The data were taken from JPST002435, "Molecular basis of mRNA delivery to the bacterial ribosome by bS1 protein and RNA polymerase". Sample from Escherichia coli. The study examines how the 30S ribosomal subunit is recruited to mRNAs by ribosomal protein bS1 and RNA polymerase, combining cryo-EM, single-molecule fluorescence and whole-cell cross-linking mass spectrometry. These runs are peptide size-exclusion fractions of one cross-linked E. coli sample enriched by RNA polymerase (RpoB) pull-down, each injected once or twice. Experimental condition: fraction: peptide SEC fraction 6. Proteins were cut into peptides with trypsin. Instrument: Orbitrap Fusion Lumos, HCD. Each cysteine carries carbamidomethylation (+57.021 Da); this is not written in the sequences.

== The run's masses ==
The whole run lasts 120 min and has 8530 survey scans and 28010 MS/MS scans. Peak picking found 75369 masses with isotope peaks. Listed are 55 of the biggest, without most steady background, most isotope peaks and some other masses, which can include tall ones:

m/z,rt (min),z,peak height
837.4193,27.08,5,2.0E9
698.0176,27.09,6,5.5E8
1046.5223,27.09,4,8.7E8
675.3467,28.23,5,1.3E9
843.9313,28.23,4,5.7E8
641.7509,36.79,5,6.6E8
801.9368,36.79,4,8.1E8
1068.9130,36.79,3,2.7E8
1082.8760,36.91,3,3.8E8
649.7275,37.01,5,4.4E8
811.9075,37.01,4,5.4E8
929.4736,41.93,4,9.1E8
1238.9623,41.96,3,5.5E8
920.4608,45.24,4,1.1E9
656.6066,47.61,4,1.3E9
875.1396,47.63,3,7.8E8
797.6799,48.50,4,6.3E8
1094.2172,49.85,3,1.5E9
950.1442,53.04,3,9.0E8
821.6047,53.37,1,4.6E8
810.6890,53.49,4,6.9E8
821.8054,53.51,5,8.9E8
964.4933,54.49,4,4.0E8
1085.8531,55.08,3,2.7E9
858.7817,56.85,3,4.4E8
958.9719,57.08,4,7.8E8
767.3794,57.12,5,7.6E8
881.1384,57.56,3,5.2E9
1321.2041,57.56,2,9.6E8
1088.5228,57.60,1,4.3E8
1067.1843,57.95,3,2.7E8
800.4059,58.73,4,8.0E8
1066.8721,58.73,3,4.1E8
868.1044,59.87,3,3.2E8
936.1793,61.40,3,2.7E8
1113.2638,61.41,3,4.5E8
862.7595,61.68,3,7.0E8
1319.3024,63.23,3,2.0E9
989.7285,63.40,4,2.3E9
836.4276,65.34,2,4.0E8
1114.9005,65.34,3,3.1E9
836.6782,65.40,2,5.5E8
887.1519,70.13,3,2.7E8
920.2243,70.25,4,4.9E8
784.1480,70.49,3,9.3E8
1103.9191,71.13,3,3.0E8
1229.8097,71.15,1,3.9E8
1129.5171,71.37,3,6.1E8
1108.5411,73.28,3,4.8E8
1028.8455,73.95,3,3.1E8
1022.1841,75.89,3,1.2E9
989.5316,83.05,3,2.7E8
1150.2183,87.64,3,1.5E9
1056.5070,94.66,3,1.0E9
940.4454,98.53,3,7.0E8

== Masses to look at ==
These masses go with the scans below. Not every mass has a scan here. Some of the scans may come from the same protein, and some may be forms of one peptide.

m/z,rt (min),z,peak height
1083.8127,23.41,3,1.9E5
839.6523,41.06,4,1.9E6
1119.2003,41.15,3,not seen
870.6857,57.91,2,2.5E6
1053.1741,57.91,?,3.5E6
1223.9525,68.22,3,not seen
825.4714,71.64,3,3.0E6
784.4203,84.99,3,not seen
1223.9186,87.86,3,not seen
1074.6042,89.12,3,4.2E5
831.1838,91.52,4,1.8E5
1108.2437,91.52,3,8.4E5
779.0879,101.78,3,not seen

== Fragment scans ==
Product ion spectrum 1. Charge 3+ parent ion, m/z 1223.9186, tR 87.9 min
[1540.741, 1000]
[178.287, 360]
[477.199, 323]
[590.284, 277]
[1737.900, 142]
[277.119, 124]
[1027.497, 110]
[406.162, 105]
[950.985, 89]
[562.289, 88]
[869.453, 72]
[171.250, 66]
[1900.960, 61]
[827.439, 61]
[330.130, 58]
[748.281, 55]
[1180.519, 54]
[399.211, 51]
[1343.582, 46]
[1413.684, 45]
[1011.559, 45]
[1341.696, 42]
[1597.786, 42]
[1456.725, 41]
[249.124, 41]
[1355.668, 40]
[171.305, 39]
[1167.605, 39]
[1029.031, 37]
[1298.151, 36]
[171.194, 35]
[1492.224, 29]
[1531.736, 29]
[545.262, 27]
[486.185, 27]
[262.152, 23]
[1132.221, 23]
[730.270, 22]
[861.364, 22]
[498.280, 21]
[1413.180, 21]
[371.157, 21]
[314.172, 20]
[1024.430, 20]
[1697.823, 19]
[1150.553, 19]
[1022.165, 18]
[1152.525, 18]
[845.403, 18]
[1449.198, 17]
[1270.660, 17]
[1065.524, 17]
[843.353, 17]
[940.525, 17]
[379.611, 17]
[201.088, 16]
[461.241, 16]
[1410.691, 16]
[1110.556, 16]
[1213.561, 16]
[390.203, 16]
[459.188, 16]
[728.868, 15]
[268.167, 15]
Top hit: FEEAIPSADDFDLYGVYPAIDACVALSELVHSR (prob. 0.99)
From: Uncharacterized protein YjaG (yjaG, P32680)
Ion assignments:
* 201.088 = int EA
* 249.124 = a2
* 262.152 = y2
* 277.119 = b2
* 314.172 = int EAI
* 330.130 = int EEA
* 371.157 = int PSAD
* 399.211 = y3
* 406.162 = b3
* 459.188 = b4-H2O
* 477.199 = b4
* 486.185 = int PSADD
* 498.280 = y4
* 562.289 = a5
* 590.284 = b5
* 728.868 = y13^2+
* 827.439 = y7
* 845.403 = b8
* 869.453 = y16^2+
* 940.525 = y8
* 950.985 = y17^2+
* 1011.559 = y9
* 1029.031 = y19^2+
* 1110.556 = y20^2+
* 1270.660 = y11
* 1298.151 = y23^2+
* 1341.696 = y12
* 1355.668 = y24^2+
* 1413.180 = y25^2+
* 1413.684 = y25^2+ 13C
* 1456.725 = y13
* 1492.224 = y27^2+
* 1531.736 = y28-H2O^2+
* 1540.741 = y28^2+
* 1737.900 = y16
* 1900.960 = y17

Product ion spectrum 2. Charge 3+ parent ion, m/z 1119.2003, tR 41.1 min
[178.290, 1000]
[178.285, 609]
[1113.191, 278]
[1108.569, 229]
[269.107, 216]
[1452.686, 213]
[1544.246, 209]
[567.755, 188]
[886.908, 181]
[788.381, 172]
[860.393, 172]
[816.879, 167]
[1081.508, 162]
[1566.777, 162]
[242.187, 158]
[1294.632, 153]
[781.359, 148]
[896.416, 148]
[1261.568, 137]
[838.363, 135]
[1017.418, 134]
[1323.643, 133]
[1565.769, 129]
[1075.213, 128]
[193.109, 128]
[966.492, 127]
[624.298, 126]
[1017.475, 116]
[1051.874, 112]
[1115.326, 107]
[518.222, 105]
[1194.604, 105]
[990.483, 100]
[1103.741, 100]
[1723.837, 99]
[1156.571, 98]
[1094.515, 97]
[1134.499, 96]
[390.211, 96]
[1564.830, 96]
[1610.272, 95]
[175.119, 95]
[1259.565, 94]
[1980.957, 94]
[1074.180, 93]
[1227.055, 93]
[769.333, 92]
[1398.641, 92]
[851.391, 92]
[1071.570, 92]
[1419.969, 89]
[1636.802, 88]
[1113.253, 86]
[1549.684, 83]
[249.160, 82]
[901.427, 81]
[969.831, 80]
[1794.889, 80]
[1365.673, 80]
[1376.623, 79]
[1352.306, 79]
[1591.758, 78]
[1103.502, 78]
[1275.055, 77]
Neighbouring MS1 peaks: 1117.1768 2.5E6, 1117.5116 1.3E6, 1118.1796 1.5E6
Top hit: HMTADAAAHEVIEGQASALEELDDE(+14.02)YLKER (prob. 0.35); alternatively HMTADAAAHEVIEGQASALEELDDEYLKE(+14.02)R (prob. 0.35); alternatively HMTADAAAHEVIEGQASALEELDD(+14.02)EYLKER (prob. 0.15); alternatively HMTADAAAHEVIEGQASALEELDDEYLK(+14.02)ER (prob. 0.05)
The peaks do not settle the modification site.
From: Phosphoenolpyruvate-protein phosphotransferase (ptsI, P08839)
Ion assignments, assuming the first:
* 175.119 = y1
* 269.107 = b2
* 518.222 = b10^2+
* 567.755 = b11^2+
* 624.298 = b12^2+
* 769.333 = b8
* 781.359 = b15^2+
* 816.879 = b16^2+
* 851.391 = b17-H2O^2+
* 860.393 = b17^2+
* 886.908 = b18-H2O^2+
* 966.492 = y7
* 990.483 = y17^2+
* 1017.418 = b10-H2O
* 1081.508 = y8
* 1113.191 = precursor-H2O^3+
* 1134.499 = b11
* 1194.604 = y9
* 1323.643 = y10
* 1376.623 = b13
* 1452.686 = y11
* 1544.246 = y28^2+
* 1565.769 = y12
* 1566.777 = y12 13C
* 1636.802 = y13
* 1723.837 = y14
* 1794.889 = y15

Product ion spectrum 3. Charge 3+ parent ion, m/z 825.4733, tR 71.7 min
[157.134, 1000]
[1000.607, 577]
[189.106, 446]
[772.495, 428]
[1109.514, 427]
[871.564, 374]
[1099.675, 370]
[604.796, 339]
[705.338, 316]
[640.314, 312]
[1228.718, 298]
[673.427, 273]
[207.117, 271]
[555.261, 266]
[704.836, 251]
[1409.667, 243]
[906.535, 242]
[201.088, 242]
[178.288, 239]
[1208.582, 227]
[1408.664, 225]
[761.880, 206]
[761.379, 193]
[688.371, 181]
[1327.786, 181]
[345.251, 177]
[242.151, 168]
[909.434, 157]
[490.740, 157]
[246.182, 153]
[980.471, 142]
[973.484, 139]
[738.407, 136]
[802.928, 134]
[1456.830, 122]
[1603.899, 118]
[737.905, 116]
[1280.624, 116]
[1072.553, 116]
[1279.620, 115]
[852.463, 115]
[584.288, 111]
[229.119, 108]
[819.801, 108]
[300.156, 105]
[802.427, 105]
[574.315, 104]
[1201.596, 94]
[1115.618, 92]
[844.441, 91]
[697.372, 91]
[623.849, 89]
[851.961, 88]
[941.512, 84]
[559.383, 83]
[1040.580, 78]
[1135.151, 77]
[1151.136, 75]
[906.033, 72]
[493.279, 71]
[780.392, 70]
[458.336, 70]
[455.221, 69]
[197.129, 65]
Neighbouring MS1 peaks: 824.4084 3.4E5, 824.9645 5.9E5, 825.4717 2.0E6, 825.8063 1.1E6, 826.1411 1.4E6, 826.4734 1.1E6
Top hit: no confident match

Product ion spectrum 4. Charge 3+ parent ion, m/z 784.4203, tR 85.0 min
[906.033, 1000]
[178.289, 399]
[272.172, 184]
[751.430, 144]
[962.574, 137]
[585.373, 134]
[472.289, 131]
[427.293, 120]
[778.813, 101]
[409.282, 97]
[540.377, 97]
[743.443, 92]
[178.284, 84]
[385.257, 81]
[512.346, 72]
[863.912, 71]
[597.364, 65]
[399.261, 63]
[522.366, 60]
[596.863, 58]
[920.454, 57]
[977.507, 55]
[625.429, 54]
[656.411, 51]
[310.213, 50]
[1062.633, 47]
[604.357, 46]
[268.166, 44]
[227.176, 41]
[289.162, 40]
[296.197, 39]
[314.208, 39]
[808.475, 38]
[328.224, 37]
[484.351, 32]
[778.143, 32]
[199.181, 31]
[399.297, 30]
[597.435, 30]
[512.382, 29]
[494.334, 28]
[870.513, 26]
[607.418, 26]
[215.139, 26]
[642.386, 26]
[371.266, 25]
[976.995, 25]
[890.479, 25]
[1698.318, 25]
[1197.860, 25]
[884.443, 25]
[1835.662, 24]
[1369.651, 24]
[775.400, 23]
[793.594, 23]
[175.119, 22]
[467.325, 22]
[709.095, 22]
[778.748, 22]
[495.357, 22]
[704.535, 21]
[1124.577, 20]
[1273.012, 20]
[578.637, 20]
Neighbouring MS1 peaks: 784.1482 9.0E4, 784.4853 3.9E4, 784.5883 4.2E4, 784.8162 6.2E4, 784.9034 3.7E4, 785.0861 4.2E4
Top hit: ATLLLLGMGLDEFSM(+15.99)SAISIPR (prob. 0.99)
From: Phosphoenolpyruvate-protein phosphotransferase (ptsI, P08839)
Ion assignments:
* 175.119 = y1
* 268.166 = b3-H2O
* 272.172 = y2
* 296.197 = int ISI-H2O
* 310.213 = int TLL-H2O
* 314.208 = int ISI
* 328.224 = int TLL
* 371.266 = a4
* 385.257 = y3
* 399.261 = b4
* 472.289 = y4
* 484.351 = a5
* 494.334 = b5-H2O
* 512.346 = b5
* 585.373 = y5
* 597.435 = a6
* 607.418 = b6-H2O
* 625.429 = b6
* 656.411 = y6
* 743.443 = y7
* 778.748 = precursor-NH3^3+
* 863.912 = y16^2+
* 870.513 = b9
* 890.479 = y8
* 920.454 = y17^2+
* 976.995 = y18^2+
* 977.507 = y9
* 1124.577 = y10

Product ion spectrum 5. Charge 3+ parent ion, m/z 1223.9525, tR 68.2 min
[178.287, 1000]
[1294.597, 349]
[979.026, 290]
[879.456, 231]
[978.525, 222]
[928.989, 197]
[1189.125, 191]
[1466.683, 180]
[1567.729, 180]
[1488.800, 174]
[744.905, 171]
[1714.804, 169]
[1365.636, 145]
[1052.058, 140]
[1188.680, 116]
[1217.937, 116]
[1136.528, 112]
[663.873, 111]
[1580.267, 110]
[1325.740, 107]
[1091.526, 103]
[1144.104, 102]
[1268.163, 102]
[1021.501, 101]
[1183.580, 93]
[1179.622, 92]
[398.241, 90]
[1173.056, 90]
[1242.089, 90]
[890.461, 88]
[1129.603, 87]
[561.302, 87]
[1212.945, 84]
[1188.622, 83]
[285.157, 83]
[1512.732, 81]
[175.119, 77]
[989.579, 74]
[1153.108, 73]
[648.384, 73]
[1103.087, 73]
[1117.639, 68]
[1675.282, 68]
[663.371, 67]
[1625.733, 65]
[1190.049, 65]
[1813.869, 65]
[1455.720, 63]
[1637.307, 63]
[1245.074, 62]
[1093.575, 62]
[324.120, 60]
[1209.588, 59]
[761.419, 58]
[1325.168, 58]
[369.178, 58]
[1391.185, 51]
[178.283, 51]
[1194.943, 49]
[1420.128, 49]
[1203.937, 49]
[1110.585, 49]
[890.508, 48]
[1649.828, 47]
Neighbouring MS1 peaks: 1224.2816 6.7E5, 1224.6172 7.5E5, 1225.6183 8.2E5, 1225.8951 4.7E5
Top hit: GINLLHELVQAHYPGDVVFTTAASDMETVSEAVR (prob. 0.99)
From: Transcriptional regulatory protein DpiA (dpiA, P0AEF6)
Ion assignments:
* 175.119 = y1
* 285.157 = b3
* 369.178 = int PGDV
* 398.241 = b4
* 561.302 = y5
* 648.384 = b6
* 663.371 = b12^2+
* 744.905 = b13^2+
* 761.419 = y7
* 879.456 = b16^2+
* 890.461 = y8
* 890.508 = b8
* 928.989 = b17^2+
* 978.525 = b18^2+
* 979.026 = b18^2+ 13C
* 989.579 = b9
* 1021.501 = y9
* 1052.058 = b19^2+
* 1091.526 = y21^2+
* 1093.575 = b20-H2O^2+
* 1117.639 = b10
* 1136.528 = y10
* 1144.104 = b21-H2O^2+
* 1153.108 = b21^2+
* 1173.056 = y22^2+
* 1179.622 = b22-H2O^2+
* 1188.622 = b22^2+
* 1188.680 = b11
* 1189.125 = b22^2+ 13C
* 1217.937 = precursor-H2O^3+
* 1294.597 = y12
* 1325.168 = b25^2+
* 1325.740 = b12
* 1365.636 = y13
* 1466.683 = y14
* 1488.800 = b13
* 1567.729 = y15
* 1580.267 = y29^2+
* 1714.804 = y16
* 1813.869 = y17

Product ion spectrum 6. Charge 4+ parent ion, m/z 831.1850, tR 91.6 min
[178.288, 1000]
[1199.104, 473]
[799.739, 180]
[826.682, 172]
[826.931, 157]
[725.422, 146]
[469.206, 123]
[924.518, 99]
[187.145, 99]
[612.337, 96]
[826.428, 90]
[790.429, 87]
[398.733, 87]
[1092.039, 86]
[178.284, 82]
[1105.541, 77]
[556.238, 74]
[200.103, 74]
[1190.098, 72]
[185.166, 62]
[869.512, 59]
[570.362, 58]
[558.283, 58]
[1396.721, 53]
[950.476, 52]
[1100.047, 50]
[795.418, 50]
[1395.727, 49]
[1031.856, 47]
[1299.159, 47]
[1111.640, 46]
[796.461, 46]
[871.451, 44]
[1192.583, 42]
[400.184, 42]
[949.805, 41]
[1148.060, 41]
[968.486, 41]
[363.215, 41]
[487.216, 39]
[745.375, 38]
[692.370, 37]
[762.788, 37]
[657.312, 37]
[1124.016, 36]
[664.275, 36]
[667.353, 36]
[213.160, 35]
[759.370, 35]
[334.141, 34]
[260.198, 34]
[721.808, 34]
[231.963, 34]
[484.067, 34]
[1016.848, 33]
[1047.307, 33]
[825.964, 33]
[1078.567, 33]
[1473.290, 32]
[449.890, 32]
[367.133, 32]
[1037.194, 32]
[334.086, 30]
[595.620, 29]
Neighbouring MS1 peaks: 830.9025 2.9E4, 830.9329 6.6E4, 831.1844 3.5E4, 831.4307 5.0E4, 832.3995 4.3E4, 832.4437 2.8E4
Top hit: VLAEQALAQPTTDELM(+15.99)TLVNKFIEEKTIC (prob. 0.60)
From: Phosphoenolpyruvate-protein phosphotransferase (ptsI, P08839), if the peptide is right
Ion assignments:
* 185.166 = a2
* 213.160 = b2
* 400.184 = int AEQA
* 612.337 = b6
* 657.312 = int PTTDEL
* 725.422 = b7
* 796.461 = b8
* 826.682 = precursor-H2O^4+
* 826.931 = precursor-NH3^4+
* 871.451 = y14^2+
* 924.518 = b9
* 1037.194 = y27^3+
* 1092.039 = y18-NH3^2+
* 1299.159 = y22^2+

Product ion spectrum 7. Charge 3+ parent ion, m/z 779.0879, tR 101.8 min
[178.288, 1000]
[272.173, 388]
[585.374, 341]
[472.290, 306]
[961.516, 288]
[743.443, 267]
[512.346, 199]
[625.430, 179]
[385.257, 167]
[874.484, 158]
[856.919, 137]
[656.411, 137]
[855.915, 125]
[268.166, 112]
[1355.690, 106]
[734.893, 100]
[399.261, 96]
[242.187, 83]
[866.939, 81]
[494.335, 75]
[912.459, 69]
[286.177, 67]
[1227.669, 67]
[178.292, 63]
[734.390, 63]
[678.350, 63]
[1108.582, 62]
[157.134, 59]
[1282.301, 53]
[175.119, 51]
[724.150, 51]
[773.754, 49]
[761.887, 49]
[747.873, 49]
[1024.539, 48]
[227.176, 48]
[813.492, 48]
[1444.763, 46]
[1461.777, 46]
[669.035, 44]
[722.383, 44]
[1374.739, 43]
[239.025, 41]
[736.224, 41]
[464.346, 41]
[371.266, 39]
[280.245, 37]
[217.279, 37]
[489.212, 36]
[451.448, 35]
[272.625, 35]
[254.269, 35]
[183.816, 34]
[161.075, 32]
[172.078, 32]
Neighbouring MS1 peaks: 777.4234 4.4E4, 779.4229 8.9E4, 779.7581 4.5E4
Relative to scan 4, this peptide measures about 16.00 Da lighter. The peaks in common include scan 4's b6, y1, y2, y3, y4, y5, y6 and y7. Shifted by that mass, divided by the ion's charge: that scan's y8 to 874.484, y9 to 961.516, y10 to 1108.582, y16^2+ to 855.915, y17^2+ to 912.459.
Top hit: ATLLLLGMGLDEFSMSAISIPR (prob. 0.99)
From: Phosphoenolpyruvate-protein phosphotransferase (ptsI, P08839)
Ion assignments:
* 175.119 = y1
* 227.176 = int LL
* 268.166 = b3-H2O
* 272.173 = y2
* 286.177 = b3
* 371.266 = a4
* 385.257 = y3
* 399.261 = b4
* 472.290 = y4
* 494.335 = b5-H2O
* 512.346 = b5
* 585.374 = y5
* 625.430 = b6
* 656.411 = y6
* 743.443 = y7
* 761.887 = y14^2+
* 813.492 = b8
* 855.915 = y16^2+
* 874.484 = y8
* 912.459 = y17^2+
* 961.516 = y9
* 1108.582 = y10
* 1227.669 = b12
* 1374.739 = b13
* 1461.777 = b14

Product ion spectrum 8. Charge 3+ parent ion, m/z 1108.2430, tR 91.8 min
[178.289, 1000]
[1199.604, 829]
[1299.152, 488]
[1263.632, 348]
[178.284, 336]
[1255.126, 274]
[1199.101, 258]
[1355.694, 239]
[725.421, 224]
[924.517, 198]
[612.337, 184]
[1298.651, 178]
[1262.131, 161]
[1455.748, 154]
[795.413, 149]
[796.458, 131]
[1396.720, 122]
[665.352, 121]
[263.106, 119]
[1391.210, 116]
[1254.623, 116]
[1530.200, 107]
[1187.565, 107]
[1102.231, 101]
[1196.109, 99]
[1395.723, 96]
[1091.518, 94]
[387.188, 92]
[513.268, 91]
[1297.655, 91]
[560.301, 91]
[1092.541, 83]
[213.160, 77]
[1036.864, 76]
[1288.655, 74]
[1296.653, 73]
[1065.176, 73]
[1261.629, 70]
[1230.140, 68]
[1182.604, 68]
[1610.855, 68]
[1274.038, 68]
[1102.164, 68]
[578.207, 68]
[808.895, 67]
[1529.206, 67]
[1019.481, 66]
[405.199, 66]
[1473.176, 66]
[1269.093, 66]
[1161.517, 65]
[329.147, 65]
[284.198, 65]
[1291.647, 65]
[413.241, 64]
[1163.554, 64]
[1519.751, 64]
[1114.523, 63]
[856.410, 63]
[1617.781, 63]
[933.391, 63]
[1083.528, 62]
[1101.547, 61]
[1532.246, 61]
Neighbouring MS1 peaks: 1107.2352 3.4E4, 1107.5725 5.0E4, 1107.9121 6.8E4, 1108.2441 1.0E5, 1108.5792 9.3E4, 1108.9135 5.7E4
Top hit: VLAEQALAQPTTDELM(+15.99)TLVNKFIEEKTIC at M+1 (prob. 0.85)
From: Phosphoenolpyruvate-protein phosphotransferase (ptsI, P08839)
Ion assignments:
* 213.160 = b2
* 284.198 = b3
* 329.147 = int AEQ
* 387.188 = int EEK
* 413.241 = b4
* 612.337 = b6
* 725.421 = b7
* 796.458 = b8
* 924.517 = b9
* 1102.231 = precursor-NH3^3+
* 1199.604 = y20^2+
* 1254.623 = y21-H2O^2+
* 1255.126 = y21-NH3^2+
* 1263.632 = y21^2+
* 1299.152 = y22^2+
* 1355.694 = y23^2+
* 1391.210 = y24^2+
* 1519.751 = y26^2+

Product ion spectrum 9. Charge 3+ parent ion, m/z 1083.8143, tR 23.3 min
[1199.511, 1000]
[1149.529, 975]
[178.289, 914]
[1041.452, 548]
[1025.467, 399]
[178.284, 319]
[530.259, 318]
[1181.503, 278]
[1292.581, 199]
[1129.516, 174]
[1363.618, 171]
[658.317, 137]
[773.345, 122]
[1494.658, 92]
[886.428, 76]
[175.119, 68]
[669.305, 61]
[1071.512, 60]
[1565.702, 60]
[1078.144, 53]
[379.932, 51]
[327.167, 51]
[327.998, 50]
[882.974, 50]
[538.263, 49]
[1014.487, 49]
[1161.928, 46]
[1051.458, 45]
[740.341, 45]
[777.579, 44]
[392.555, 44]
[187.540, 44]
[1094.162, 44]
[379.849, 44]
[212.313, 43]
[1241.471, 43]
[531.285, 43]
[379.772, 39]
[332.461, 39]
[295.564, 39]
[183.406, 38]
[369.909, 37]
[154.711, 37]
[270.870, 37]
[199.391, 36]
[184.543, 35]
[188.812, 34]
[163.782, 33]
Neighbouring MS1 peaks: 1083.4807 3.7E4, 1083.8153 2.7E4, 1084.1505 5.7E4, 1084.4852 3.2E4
Top hit: no peptide assigned

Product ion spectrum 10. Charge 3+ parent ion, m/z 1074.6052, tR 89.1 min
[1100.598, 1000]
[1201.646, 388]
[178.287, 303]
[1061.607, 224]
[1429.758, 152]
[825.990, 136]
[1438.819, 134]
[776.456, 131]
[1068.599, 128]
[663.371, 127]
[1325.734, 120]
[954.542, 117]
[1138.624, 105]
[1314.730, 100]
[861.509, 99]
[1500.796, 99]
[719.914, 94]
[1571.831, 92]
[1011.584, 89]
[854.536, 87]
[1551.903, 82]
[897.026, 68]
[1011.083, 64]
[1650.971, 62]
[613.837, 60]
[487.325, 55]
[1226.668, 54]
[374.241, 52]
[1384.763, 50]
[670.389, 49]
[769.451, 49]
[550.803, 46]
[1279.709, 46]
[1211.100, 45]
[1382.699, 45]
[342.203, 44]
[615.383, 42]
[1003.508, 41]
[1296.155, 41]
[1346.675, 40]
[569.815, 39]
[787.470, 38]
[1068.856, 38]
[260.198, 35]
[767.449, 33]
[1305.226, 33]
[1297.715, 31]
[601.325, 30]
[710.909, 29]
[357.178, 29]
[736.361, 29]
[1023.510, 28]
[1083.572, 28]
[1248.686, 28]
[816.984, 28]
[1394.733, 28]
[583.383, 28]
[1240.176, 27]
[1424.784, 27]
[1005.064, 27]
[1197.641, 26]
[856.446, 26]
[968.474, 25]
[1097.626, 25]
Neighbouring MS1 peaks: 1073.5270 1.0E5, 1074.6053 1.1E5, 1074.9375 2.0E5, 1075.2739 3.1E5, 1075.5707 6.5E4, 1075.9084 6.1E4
Top hit: IIDLSAIQDEVILVAADLTPSETAQLNLKK (prob. 0.60)
From: Phosphoenolpyruvate-protein phosphotransferase (ptsI, P08839), if the peptide is right
Ion assignments:
* 342.203 = b3
* 1068.599 = precursor-H2O^3+
* 1197.641 = b11
* 1240.176 = y23-NH3^2+
* 1248.686 = y23^2+
* 1305.226 = y24^2+
* 1424.784 = y13-H2O

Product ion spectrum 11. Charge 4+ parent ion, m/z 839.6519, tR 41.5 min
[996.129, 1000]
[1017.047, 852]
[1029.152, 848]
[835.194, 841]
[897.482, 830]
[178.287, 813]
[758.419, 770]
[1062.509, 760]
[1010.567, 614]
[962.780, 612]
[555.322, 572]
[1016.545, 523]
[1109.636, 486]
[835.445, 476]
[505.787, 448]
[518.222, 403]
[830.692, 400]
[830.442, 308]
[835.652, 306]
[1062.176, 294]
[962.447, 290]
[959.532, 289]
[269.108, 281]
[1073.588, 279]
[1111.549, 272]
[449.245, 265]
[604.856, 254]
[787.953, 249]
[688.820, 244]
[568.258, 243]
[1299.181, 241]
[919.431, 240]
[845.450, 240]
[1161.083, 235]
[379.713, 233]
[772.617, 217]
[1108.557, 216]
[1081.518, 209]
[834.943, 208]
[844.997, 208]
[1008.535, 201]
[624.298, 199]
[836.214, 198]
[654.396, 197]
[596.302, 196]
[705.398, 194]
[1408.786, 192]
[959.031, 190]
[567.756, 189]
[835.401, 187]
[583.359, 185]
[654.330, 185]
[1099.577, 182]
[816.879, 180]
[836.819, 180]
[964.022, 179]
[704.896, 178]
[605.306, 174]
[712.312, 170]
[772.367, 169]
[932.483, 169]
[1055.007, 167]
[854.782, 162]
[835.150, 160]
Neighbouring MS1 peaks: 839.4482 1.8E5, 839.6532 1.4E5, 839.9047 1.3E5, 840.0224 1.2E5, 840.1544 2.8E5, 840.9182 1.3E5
Top hit: unknown

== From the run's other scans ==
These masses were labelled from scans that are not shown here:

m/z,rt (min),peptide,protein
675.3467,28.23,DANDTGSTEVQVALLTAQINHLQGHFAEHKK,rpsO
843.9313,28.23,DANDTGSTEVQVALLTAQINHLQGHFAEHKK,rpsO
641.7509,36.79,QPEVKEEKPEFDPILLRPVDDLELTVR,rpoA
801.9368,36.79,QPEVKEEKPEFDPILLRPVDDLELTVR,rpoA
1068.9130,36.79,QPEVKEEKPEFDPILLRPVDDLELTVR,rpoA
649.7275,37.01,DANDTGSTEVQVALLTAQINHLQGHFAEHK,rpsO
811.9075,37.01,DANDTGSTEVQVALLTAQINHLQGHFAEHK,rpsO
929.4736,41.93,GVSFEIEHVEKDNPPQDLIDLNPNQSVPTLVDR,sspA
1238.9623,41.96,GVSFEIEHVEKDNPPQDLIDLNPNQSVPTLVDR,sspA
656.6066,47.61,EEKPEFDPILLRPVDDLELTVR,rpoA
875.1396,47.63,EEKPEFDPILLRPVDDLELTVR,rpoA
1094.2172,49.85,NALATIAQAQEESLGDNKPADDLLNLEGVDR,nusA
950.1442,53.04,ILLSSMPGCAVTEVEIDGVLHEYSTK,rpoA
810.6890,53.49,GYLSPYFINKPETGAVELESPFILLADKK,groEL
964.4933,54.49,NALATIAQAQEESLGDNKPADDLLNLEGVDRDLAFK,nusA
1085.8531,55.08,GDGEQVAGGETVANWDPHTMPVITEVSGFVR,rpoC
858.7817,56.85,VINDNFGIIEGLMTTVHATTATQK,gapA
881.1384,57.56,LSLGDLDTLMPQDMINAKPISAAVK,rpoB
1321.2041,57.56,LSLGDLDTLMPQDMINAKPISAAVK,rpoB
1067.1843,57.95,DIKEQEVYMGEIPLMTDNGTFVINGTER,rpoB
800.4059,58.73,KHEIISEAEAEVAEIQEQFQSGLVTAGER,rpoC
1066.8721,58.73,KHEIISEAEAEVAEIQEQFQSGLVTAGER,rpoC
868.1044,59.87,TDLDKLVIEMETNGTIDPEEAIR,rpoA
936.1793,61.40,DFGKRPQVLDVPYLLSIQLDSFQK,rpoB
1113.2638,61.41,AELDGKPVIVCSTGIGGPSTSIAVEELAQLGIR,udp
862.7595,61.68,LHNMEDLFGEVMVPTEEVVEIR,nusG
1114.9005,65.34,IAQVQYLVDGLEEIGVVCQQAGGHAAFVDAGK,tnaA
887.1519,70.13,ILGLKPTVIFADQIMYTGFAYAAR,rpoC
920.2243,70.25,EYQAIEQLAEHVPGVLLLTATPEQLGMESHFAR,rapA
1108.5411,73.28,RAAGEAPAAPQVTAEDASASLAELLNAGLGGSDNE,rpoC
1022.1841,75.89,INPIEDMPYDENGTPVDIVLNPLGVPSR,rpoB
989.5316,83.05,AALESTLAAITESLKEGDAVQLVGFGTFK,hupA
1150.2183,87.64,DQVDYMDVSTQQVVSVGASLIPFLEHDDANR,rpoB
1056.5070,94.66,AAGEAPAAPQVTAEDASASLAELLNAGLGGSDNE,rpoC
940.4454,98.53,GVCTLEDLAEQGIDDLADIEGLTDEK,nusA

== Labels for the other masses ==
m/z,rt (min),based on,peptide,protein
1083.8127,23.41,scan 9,unlabelled,-
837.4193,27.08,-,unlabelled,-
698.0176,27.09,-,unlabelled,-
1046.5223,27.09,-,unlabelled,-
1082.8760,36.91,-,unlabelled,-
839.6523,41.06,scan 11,unlabelled,-
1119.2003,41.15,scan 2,HMTADAAAHEVIEGQASALEELDDE(+14.02)YLKER (site uncertain),ptsI
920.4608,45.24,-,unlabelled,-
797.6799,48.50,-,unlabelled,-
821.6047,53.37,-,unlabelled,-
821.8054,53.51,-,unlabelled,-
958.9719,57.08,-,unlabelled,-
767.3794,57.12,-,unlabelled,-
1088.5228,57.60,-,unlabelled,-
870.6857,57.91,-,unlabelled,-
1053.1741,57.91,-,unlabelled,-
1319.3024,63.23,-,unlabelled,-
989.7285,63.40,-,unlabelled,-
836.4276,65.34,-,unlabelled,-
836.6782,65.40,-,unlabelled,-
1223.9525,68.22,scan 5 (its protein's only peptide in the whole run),GINLLHELVQAHYPGDVVFTTAASDMETVSEAVR,dpiA (rests on one peptide)
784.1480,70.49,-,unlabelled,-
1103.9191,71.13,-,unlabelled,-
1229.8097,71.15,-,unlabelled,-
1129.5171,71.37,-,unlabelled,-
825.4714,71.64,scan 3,unlabelled,-
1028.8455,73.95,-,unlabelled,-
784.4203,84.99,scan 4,ATLLLLGMGLDEFSM(+15.99)SAISIPR,ptsI
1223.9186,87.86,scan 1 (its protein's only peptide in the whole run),FEEAIPSADDFDLYGVYPAIDACVALSELVHSR,yjaG (rests on one peptide)
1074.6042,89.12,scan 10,IIDLSAIQDEVILVAADLTPSETAQLNLKK (uncertain),"ptsI, if the peptide is right"
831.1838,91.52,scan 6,VLAEQALAQPTTDELM(+15.99)TLVNKFIEEKTIC (uncertain),"ptsI, if the peptide is right"
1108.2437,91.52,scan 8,VLAEQALAQPTTDELM(+15.99)TLVNKFIEEKTIC at M+1,ptsI
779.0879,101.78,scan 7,ATLLLLGMGLDEFSMSAISIPR,ptsI

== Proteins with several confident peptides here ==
- Scans 2, 4, 7 and 8: 3 peptides of Phosphoenolpyruvate-protein phosphotransferase (ptsI, P08839). These scans cover residues 97-126, 511-532 and 547-575 of its 575 residues. Scans 6 and 10 may belong here too.